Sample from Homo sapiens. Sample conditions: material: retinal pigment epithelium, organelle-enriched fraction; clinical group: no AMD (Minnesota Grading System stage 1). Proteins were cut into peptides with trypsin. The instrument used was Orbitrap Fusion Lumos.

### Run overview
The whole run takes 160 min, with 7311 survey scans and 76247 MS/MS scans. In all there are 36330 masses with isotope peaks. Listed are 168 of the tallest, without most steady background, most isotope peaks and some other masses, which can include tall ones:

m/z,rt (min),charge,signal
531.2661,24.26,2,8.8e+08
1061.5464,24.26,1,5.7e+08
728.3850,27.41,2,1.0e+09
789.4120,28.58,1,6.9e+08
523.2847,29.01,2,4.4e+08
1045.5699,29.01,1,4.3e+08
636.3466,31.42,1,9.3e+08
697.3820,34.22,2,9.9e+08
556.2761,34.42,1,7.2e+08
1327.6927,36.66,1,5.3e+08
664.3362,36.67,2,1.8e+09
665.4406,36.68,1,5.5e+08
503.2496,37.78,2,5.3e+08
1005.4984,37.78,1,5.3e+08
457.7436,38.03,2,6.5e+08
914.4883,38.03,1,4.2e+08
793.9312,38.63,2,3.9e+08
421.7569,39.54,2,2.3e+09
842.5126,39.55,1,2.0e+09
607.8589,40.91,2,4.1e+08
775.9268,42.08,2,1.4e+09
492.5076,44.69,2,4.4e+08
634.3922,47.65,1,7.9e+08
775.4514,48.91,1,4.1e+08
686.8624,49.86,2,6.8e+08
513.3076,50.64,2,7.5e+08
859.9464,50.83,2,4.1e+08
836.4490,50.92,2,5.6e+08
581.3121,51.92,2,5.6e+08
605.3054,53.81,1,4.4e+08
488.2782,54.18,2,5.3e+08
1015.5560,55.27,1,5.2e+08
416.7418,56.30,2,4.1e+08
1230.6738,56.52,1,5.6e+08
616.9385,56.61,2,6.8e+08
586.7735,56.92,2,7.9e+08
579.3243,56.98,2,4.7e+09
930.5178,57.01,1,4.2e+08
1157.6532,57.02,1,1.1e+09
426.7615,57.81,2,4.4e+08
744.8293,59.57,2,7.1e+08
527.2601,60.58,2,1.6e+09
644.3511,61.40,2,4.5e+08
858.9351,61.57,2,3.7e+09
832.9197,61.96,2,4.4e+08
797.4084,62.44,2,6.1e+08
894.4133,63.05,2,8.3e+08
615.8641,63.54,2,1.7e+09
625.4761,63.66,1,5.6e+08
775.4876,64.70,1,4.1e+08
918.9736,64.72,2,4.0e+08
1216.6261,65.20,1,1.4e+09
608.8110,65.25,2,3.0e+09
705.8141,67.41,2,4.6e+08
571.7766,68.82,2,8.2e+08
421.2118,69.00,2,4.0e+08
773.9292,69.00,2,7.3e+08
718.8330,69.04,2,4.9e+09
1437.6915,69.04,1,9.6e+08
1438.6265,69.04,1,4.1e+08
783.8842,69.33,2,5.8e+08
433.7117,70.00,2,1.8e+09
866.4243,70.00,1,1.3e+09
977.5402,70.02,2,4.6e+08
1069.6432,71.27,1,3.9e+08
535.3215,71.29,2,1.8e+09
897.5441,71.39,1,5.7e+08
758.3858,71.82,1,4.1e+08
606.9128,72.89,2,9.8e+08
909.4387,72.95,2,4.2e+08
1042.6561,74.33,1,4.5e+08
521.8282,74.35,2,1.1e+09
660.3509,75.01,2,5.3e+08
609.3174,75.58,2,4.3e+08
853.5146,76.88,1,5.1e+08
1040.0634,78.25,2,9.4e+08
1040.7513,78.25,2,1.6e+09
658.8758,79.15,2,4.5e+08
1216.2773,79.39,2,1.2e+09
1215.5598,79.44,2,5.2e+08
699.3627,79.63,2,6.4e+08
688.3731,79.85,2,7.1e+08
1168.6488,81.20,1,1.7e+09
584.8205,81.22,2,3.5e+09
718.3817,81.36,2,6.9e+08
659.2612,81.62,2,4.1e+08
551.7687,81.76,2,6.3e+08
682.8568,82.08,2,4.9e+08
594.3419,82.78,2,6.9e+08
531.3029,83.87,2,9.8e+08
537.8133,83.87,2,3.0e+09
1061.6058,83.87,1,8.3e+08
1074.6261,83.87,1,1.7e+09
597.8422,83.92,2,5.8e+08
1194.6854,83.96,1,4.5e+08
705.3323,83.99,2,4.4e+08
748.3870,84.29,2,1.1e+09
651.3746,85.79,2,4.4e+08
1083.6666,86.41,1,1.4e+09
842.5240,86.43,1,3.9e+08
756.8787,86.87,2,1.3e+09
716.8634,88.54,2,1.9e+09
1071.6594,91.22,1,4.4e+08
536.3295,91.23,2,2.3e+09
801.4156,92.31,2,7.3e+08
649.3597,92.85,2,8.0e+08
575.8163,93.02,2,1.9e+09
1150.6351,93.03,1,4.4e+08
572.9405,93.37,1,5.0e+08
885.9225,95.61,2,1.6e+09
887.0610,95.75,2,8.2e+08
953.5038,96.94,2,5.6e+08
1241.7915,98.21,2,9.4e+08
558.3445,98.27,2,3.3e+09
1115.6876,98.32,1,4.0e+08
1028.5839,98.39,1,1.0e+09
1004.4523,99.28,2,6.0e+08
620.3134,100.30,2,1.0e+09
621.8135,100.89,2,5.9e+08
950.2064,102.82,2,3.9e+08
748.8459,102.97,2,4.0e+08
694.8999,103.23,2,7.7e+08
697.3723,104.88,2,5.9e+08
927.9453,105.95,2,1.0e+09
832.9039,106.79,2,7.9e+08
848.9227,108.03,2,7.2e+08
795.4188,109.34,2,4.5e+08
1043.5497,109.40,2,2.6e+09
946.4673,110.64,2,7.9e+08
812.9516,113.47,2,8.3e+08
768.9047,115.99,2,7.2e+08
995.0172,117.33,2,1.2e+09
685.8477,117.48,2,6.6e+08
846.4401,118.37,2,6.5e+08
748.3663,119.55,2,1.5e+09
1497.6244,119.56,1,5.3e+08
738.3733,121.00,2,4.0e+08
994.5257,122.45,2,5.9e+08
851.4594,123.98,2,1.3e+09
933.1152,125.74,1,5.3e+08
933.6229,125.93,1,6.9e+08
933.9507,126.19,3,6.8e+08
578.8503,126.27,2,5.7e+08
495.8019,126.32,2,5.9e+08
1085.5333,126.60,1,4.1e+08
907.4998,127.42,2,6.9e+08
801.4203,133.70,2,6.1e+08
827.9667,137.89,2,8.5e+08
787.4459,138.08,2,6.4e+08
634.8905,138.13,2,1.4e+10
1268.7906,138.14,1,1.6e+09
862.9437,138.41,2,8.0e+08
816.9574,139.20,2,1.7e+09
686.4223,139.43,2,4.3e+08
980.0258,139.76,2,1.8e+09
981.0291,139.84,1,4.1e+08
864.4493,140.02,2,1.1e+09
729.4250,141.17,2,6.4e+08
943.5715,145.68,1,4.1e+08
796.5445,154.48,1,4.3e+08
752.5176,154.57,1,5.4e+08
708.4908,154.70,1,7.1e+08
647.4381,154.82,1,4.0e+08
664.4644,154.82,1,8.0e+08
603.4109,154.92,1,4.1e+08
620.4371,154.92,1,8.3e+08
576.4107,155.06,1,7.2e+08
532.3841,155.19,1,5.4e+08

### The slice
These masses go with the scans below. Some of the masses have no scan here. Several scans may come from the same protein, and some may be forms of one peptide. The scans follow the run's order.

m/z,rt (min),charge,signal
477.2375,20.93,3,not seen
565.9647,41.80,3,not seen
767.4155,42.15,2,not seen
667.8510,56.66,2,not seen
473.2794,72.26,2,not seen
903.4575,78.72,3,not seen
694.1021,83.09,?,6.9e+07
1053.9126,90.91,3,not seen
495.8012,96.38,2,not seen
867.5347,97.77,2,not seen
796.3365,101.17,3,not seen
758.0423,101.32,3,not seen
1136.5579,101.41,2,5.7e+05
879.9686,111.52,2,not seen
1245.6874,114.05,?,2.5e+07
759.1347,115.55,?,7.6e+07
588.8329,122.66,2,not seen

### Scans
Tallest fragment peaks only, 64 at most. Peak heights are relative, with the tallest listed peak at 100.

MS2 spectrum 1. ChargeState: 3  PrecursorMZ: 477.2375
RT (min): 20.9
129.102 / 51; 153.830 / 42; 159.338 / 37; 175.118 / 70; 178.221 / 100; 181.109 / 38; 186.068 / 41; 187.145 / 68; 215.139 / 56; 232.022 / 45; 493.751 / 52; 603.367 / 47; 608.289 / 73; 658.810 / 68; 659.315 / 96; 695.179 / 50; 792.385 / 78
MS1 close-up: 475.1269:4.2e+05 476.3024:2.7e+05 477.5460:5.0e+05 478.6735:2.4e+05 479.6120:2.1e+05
Rank 1: LTSQAHSSNTVER
Confidence: strong, 90%
From: AP-4 complex subunit epsilon-1 (AP4E1, Q9UPM8)
Annotation: 175.118 (y1), 792.385 (y7), 608.289 (y11++), 658.810 (y12++), 215.139 (b2), 187.145 (a2), 659.315 (y12++ M+1)

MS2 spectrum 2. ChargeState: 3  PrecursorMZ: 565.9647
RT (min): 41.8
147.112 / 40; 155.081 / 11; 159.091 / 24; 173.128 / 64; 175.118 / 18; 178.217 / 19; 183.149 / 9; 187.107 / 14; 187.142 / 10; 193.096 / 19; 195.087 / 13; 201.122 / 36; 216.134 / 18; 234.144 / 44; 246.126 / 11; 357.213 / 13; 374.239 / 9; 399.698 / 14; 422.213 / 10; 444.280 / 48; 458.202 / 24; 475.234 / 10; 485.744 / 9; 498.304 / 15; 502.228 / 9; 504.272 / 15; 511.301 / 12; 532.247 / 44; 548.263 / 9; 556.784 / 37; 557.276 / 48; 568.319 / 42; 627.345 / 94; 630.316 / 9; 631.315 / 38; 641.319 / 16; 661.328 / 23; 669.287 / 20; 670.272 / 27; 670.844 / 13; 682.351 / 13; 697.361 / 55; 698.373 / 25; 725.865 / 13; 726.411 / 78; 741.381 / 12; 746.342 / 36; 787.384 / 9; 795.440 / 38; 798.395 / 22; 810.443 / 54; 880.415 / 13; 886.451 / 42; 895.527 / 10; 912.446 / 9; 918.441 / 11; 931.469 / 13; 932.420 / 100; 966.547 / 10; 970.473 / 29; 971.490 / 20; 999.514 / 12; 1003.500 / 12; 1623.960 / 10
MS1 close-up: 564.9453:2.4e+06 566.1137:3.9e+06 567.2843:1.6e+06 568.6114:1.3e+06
Rank 1: IRDLEVC[+57.0215]LEGHQVK
Confidence: very strong, 99%
From: Liprin-beta-2 (PPFIBP2, Q8ND30)
Annotation: 147.112 (y1), 374.239 (y3), 511.301 (y4), 568.319 (y5), 697.361 (y6), 810.443 (y7), 970.473 (y8), 485.744 (y8++), 498.304 (b4), 627.345 (b5), 726.411 (b6), 886.451 (b7), 999.514 (b8), 725.865 (b12++), 357.213 (y3-NH3), 422.213 (internal-GHQV)

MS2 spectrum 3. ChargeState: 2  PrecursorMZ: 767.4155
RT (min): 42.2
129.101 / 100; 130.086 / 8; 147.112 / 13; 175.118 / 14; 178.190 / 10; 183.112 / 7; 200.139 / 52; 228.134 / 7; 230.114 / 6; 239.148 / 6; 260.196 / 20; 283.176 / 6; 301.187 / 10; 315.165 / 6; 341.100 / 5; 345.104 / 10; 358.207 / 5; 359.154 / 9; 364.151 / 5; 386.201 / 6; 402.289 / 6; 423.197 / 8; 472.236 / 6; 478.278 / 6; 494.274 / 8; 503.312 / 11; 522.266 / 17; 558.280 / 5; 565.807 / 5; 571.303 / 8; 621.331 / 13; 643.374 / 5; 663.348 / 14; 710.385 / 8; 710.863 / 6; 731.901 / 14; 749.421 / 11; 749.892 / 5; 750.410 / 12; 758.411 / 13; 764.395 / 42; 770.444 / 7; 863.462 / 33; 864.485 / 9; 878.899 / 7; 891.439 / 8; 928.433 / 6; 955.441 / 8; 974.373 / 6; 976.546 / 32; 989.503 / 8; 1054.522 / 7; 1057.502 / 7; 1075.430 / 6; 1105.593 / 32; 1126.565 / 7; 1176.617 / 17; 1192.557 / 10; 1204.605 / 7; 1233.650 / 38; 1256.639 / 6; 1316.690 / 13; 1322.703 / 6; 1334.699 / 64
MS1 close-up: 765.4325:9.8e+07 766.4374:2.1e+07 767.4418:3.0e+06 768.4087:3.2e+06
Rank 1: AKTGAELVTC[+57.0215]GSVLK
Confidence: very strong, 99%
From: Stromal cell-derived factor 2-like protein 1 (SDF2L1, Q9HCN8)
Annotation: 147.112 (y1), 260.196 (y2), 503.312 (y5), 663.348 (y6), 764.395 (y7), 863.462 (y8), 976.546 (y9), 1105.593 (y10), 1176.617 (y11), 1233.650 (y12), 1334.699 (y13), 731.901 (y14++), 200.139 (b2), 301.187 (b3), 358.207 (b4), 558.280 (b6), 770.444 (b8), 129.101 (y1-H2O), 130.086 (y1-NH3), 1316.690 (y13-H2O), 183.112 (b2-NH3), 283.176 (b3-H2O), 1256.639 (b13-H2O), 758.411 (p-H2O++), 230.114 (internal-TGA), 359.154 (internal-TGAE)

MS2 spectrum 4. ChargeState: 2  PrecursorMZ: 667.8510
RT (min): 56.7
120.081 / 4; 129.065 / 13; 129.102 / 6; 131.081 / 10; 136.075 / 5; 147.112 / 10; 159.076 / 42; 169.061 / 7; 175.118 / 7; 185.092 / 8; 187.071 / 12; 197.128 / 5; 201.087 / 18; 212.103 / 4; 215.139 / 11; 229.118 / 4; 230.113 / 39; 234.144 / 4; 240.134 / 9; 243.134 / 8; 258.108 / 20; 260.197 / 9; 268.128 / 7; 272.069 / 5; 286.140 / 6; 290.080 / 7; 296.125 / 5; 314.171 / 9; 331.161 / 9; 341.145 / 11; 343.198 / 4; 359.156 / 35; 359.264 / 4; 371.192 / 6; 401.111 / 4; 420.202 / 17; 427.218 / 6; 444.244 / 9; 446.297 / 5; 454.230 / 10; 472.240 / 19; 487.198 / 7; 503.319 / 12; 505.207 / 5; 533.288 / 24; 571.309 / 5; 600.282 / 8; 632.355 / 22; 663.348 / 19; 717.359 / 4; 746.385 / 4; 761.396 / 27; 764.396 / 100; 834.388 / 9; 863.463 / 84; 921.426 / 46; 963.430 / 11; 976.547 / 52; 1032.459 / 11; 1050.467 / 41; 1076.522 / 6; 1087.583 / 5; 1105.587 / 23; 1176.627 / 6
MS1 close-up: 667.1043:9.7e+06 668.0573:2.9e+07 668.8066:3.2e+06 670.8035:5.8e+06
Relative to scan 3, the neutral mass is about 199.13 Da lighter. The peaks in common include scan 3's y2, y5, y6, y7, y8, y9, y10 and y11. Moved by the same mass: that scan's b4 to 159.076 (b2 here), b6 to 359.156 (b4 here), b8 to 571.309 (b6 here).
Rank 1: TGAELVTC[+57.0215]GSVLK
Confidence: very strong, 99%
From: Stromal cell-derived factor 2-like protein 1 (SDF2L1, Q9HCN8)
Annotation: 147.112 (y1), 260.197 (y2), 359.264 (y3), 446.297 (y4), 503.319 (y5), 663.348 (y6), 764.396 (y7), 863.463 (y8), 976.547 (y9), 1105.587 (y10), 1176.627 (y11), 159.076 (b2), 230.113 (b3), 359.156 (b4), 472.240 (b5), 571.309 (b6), 129.102 (y1-H2O), 746.385 (y7-H2O), 1087.583 (y10-H2O), 212.103 (b3-H2O), 341.145 (b4-H2O), 454.230 (b5-H2O), 131.081 (a2), 331.161 (a4), 444.244 (a5), 129.065 (internal-GA), 201.087 (internal-AE), 215.139 (internal-EL-CO), 243.134 (internal-EL), 258.108 (internal-GAE), 314.171 (internal-AEL), 371.192 (internal-GAEL)
Further peaks fit a co-eluting peptide: EGVEC[+57.0215]EVINMR (2+, m/z 668.30): 175.118 (y1), 187.071 (b2), 286.140 (b3), 420.202 (y3), 533.288 (y4), 632.355 (y5), 761.396 (y6), 921.426 (y7), 1050.467 (y8)

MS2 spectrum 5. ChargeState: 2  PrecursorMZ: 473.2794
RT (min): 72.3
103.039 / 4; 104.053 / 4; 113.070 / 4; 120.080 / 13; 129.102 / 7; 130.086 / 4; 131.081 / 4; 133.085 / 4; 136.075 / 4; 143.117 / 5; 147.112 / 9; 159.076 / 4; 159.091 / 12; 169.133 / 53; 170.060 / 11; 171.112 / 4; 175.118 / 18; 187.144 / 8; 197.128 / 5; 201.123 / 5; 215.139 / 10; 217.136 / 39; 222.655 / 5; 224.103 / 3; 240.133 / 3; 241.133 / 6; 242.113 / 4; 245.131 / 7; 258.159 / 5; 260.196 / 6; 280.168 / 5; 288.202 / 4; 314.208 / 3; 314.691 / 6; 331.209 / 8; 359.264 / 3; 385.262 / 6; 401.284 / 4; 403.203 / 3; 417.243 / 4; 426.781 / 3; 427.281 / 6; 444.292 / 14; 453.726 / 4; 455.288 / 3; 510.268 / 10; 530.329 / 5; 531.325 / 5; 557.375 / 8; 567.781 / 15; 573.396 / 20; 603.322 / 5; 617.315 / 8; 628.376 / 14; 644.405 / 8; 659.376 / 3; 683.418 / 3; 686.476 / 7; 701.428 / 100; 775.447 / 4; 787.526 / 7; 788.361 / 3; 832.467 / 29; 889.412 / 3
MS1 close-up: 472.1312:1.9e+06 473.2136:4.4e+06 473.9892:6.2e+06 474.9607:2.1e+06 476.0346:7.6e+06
Rank 1: LMGSILGVR
Confidence: very strong, 99%
From: Thyroid receptor-interacting protein 11 (TRIP11, Q15643)
Annotation: 175.118 (y1), 331.209 (y3), 444.292 (y4), 557.375 (y5), 644.405 (y6), 701.428 (y7), 832.467 (y8), 245.131 (b2), 683.418 (y7-H2O), 217.136 (a2), 314.208 (internal-SIL), 104.053 (immonium M)
Further peaks fit a co-eluting peptide: GTTITLVLK (2+, m/z 473.30): 147.112 (y1), 159.076 (b2), 260.196 (y2), 359.264 (y3), 573.396 (y5), 686.476 (y6), 787.526 (y7)

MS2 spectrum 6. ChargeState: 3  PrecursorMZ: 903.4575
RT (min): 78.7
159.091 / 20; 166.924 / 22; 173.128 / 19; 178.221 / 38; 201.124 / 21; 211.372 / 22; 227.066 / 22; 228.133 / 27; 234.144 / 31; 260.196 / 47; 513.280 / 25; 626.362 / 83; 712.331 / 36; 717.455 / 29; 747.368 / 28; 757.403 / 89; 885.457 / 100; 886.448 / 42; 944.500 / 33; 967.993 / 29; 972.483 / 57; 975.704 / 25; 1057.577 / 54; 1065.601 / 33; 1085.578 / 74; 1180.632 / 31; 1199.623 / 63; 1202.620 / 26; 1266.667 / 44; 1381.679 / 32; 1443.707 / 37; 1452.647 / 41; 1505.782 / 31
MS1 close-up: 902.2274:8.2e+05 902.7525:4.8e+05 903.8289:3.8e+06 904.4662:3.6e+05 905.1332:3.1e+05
Rank 1: IRNELMQSLNQDSNSNFKDTLLK
Confidence: very strong, 99%
From: Thyroid receptor-interacting protein 11 (TRIP11, Q15643)
Annotation: 260.196 (y2), 717.455 (y6), 1065.601 (y9), 1266.667 (y11), 1381.679 (y12), 513.280 (b4), 626.362 (b5), 757.403 (b6), 885.457 (b7), 972.483 (b8), 1085.578 (b9), 1199.623 (b10), 944.500 (a8), 1057.577 (a9), 173.128 (internal-SL-CO), 201.124 (internal-SL), 228.133 (internal-LN)

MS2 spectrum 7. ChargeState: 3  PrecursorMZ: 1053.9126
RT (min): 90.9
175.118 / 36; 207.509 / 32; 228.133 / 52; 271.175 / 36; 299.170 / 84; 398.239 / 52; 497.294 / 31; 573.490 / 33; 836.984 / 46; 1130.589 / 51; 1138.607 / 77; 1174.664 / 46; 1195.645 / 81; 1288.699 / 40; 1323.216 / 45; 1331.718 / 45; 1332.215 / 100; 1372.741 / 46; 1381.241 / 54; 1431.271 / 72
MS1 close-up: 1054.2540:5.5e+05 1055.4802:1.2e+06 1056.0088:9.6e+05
Rank 1: VAGAVVSSVLGATSTGEGPGEVTIRPLRPPQR at M+1
Confidence: weak, 60%
From: Ral guanine nucleotide dissociation stimulator-like 2 (RGL2, O15211), if the peptide is right
Annotation: 175.118 (y1), 836.984 (y15++), 1138.607 (y22++), 1381.241 (y27++), 228.133 (b3), 299.170 (b4), 398.239 (b5), 1331.718 (b28++), 1372.741 (y27-NH3++), 1323.216 (b28-NH3++), 271.175 (a4), 1332.215 (b28++ M+1)

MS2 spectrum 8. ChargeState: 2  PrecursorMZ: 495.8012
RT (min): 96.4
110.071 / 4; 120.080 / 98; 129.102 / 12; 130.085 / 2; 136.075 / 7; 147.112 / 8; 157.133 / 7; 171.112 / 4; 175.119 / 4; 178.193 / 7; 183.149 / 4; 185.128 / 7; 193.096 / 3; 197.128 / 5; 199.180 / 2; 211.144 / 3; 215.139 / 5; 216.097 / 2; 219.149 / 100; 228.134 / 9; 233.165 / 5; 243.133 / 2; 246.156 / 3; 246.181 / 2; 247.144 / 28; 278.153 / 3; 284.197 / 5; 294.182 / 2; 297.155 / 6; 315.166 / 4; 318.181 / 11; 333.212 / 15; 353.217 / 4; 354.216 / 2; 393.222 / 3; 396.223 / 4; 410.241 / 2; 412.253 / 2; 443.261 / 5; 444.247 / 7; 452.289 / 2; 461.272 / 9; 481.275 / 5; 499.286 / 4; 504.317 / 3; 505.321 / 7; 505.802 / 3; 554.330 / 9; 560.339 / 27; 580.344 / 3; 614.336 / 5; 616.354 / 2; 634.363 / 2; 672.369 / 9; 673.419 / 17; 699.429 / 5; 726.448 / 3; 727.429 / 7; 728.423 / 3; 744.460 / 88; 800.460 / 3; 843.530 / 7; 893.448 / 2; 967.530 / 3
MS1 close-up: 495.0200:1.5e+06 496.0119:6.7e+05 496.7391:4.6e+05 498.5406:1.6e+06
Rank 1: FVAIVQSVK
Confidence: very strong, 99%
From: Annexin A6 (ANXA6, P08133)
Annotation: 147.112 (y1), 246.181 (y2), 333.212 (y3), 461.272 (y4), 560.339 (y5), 673.419 (y6), 744.460 (y7), 843.530 (y8), 247.144 (b2), 318.181 (b3), 129.102 (y1-H2O), 130.085 (y1-NH3), 443.261 (y4-H2O), 444.247 (y4-NH3), 726.448 (y7-H2O), 727.429 (y7-NH3), 219.149 (a2), 157.133 (internal-AI-CO), 171.112 (internal-VA), 185.128 (internal-AI), 216.097 (internal-QS), 228.134 (internal-VQ), 284.197 (internal-VAI), 297.155 (internal-VQS-H2O), 315.166 (internal-VQS), 412.253 (internal-AIVQ), 120.080 (immonium F)

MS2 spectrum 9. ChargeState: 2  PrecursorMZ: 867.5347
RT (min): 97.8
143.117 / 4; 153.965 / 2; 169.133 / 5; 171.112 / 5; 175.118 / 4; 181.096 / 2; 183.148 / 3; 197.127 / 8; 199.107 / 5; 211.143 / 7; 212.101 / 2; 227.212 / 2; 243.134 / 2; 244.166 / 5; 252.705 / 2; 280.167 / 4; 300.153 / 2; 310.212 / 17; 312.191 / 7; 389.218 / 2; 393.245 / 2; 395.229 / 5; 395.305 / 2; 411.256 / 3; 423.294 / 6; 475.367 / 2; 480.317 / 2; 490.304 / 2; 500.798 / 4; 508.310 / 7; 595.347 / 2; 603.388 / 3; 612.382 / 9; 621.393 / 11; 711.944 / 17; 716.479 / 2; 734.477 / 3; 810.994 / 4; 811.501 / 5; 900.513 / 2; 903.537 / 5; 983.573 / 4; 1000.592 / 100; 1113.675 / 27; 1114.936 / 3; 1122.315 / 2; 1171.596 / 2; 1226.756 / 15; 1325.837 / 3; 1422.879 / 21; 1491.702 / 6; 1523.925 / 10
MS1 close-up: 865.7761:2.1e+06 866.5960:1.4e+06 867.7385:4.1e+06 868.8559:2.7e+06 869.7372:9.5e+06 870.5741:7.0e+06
Rank 1: LPTPVLLPYKPQVIR
Confidence: very strong, 99%
From: MMS19 nucleotide excision repair protein homolog (MMS19, Q96T76)
Annotation: 175.118 (y1), 612.382 (y5), 903.537 (y7), 1000.592 (y8), 500.798 (y8++), 1113.675 (y9), 1226.756 (y10), 1325.837 (y11), 1422.879 (y12), 711.944 (y12++), 1523.925 (y13), 810.994 (y14++), 211.143 (b2), 312.191 (b3), 508.310 (b5), 621.393 (b6), 734.477 (b7), 983.573 (y8-NH3), 490.304 (b5-H2O), 603.388 (b6-H2O), 183.148 (a2), 480.317 (a5), 169.133 (internal-PV-CO), 171.112 (internal-PT-CO), 181.096 (internal-PT-H2O), 197.127 (internal-PV), 199.107 (internal-PT), 310.212 (internal-PVL), 389.218 (internal-PYK), 395.229 (internal-PTPV), 411.256 (internal-TPVL), 423.294 (internal-PVLL), 811.501 (y14++ M+1)

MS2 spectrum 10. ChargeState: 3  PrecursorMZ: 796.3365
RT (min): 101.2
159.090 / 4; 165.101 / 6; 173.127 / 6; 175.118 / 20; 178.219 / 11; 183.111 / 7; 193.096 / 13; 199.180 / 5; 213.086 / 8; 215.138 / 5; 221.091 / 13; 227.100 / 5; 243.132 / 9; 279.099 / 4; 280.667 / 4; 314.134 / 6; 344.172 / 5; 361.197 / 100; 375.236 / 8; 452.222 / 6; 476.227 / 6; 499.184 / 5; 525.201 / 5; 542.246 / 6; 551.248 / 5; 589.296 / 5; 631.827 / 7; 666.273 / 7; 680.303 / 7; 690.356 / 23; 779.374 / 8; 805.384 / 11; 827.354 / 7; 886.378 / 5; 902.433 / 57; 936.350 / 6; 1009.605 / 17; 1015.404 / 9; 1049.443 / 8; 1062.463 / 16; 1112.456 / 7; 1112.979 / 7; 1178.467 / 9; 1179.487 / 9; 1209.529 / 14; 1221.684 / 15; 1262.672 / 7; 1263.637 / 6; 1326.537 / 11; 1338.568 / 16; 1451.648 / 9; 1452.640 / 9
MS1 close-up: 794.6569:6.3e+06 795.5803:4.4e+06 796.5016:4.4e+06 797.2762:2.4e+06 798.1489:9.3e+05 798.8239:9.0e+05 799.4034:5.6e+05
Rank 1: YGYDGQDHLEFC[+57.0215]PDTLDWR
Confidence: very strong, 99%
From: Hereditary hemochromatosis protein (HFE, Q30201)
Annotation: 175.118 (y1), 361.197 (y2), 476.227 (y3), 690.356 (y5), 805.384 (y6), 902.433 (y7), 1062.463 (y8), 1209.529 (y9), 1338.568 (y10), 1451.648 (y11), 1112.456 (y18++), 221.091 (b2), 499.184 (b4), 936.350 (b8), 1049.443 (b9), 1178.467 (b10), 344.172 (y2-NH3), 193.096 (a2), 213.086 (internal-PD), 215.138 (internal-TL), 243.132 (internal-LE), 279.099 (internal-YD), 314.134 (internal-PDT), 542.246 (internal-PDTLD), 159.090 (immonium W), 1452.640 (y11 M+1)

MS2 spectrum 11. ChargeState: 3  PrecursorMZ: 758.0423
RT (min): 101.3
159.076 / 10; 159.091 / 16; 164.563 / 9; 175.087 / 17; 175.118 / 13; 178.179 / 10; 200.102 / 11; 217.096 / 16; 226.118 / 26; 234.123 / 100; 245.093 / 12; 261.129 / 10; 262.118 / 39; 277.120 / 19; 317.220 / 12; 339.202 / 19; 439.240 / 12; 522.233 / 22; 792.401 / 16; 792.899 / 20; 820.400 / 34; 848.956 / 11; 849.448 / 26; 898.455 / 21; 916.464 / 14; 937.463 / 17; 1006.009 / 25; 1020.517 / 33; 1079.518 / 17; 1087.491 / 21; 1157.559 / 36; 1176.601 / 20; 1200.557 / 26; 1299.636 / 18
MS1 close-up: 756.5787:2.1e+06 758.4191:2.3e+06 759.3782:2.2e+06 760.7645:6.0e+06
Rank 1: NFGQELAQVQHSIGQLC[+57.0215]NTK
Confidence: strong, 90%
From: Thyroid receptor-interacting protein 11 (TRIP11, Q15643)
Annotation: 522.233 (y4), 820.400 (y7), 1020.517 (y9), 1157.559 (y10), 792.401 (y14++), 848.956 (y15++), 1006.009 (y18++), 1079.518 (y19++), 262.118 (b2), 916.464 (y8-NH3), 245.093 (b2-NH3), 234.123 (a2), 200.102 (internal-AQ), 792.899 (y14++ M+1)

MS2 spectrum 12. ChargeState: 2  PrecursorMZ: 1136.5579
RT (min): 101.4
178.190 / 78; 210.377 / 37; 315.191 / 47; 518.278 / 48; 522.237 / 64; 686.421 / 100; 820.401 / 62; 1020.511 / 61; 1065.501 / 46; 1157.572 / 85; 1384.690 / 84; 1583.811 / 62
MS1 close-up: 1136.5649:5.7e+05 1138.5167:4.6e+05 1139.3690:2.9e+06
Same neutral mass as scan 11, in a different charge state and at about the same time. Recurring here: scan 11's y4, y7, y9 and y10.
Rank 1: NFGQELAQVQHSIGQLC[+57.0215]NTK
Confidence: strong, 90%
From: Thyroid receptor-interacting protein 11 (TRIP11, Q15643)
Annotation: 522.237 (y4), 820.401 (y7), 1020.511 (y9), 1157.572 (y10), 1384.690 (y12), 1583.811 (y14)

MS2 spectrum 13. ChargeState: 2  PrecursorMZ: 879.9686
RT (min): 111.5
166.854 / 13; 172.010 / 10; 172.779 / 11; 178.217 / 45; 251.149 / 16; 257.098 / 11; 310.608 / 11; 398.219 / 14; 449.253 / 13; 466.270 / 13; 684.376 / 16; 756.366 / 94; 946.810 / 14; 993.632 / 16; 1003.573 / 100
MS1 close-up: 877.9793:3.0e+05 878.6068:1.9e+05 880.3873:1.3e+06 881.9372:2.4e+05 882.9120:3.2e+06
Rank 1: [-17.0265]-QYRPLDPLVPMPPPR
Confidence: weak, 60%
From: Ral guanine nucleotide dissociation stimulator-like 2 (RGL2, O15211), if the peptide is right
Annotation: 466.270 (y4), 1003.573 (y9), 756.366 (b6), 449.253 (y4-NH3)

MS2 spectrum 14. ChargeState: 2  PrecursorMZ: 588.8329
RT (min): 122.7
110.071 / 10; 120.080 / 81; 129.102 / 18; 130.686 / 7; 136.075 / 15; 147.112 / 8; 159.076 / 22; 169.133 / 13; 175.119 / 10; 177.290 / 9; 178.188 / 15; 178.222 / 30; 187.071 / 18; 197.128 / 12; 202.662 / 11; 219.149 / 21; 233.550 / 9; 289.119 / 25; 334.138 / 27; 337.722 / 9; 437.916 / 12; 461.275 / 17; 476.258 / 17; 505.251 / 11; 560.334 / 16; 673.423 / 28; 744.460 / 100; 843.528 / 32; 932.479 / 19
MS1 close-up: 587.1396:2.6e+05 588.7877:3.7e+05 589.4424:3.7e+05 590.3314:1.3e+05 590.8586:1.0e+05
Against scan 8, this peptide measures about 186.06 Da heavier. The peaks in common include scan 8's y1, y4, y5, y6, y7 and y8.
Rank 1: DAFVAIVQSVK
Confidence: very strong, 99%
From: Annexin A6 (ANXA6, P08133)
Annotation: 147.112 (y1), 461.275 (y4), 560.334 (y5), 673.423 (y6), 744.460 (y7), 843.528 (y8), 187.071 (b2), 334.138 (b3), 129.102 (y1-H2O), 159.076 (a2), 120.080 (immonium F)

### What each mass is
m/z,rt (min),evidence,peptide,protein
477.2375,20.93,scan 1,LTSQAHSSNTVER,AP4E1
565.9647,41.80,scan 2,IRDLEVC[+57.0215]LEGHQVK,PPFIBP2
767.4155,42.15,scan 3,AKTGAELVTC[+57.0215]GSVLK,SDF2L1
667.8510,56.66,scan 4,TGAELVTC[+57.0215]GSVLK,SDF2L1
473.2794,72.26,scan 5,LMGSILGVR,TRIP11
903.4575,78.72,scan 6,IRNELMQSLNQDSNSNFKDTLLK,TRIP11
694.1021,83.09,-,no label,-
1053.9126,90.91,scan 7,VAGAVVSSVLGATSTGEGPGEVTIRPLRPPQR at M+1 (uncertain),"RGL2, if the peptide is right"
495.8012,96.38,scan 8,FVAIVQSVK,ANXA6
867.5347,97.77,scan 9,LPTPVLLPYKPQVIR,MMS19
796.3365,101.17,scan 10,YGYDGQDHLEFC[+57.0215]PDTLDWR,HFE
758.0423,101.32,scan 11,NFGQELAQVQHSIGQLC[+57.0215]NTK,TRIP11
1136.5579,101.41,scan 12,NFGQELAQVQHSIGQLC[+57.0215]NTK,TRIP11
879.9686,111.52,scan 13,[-17.0265]-QYRPLDPLVPMPPPR (uncertain),"RGL2, if the peptide is right"
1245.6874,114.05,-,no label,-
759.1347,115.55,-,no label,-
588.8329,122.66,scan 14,DAFVAIVQSVK,ANXA6

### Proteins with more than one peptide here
- Scans 3 and 4: 2 peptides of Stromal cell-derived factor 2-like protein 1 (SDF2L1, Q9HCN8). These scans cover residues 29-43 of its 221 residues.
- Scans 5, 6, 11 and 12: 3 peptides of Thyroid receptor-interacting protein 11 (TRIP11, Q15643). These scans cover residues 623-645, 1283-1302 and 1805-1813 of its 1979 residues.
- Scans 8 and 14: 2 peptides of Annexin A6 (ANXA6, P08133). These scans cover residues 588-598 of its 673 residues.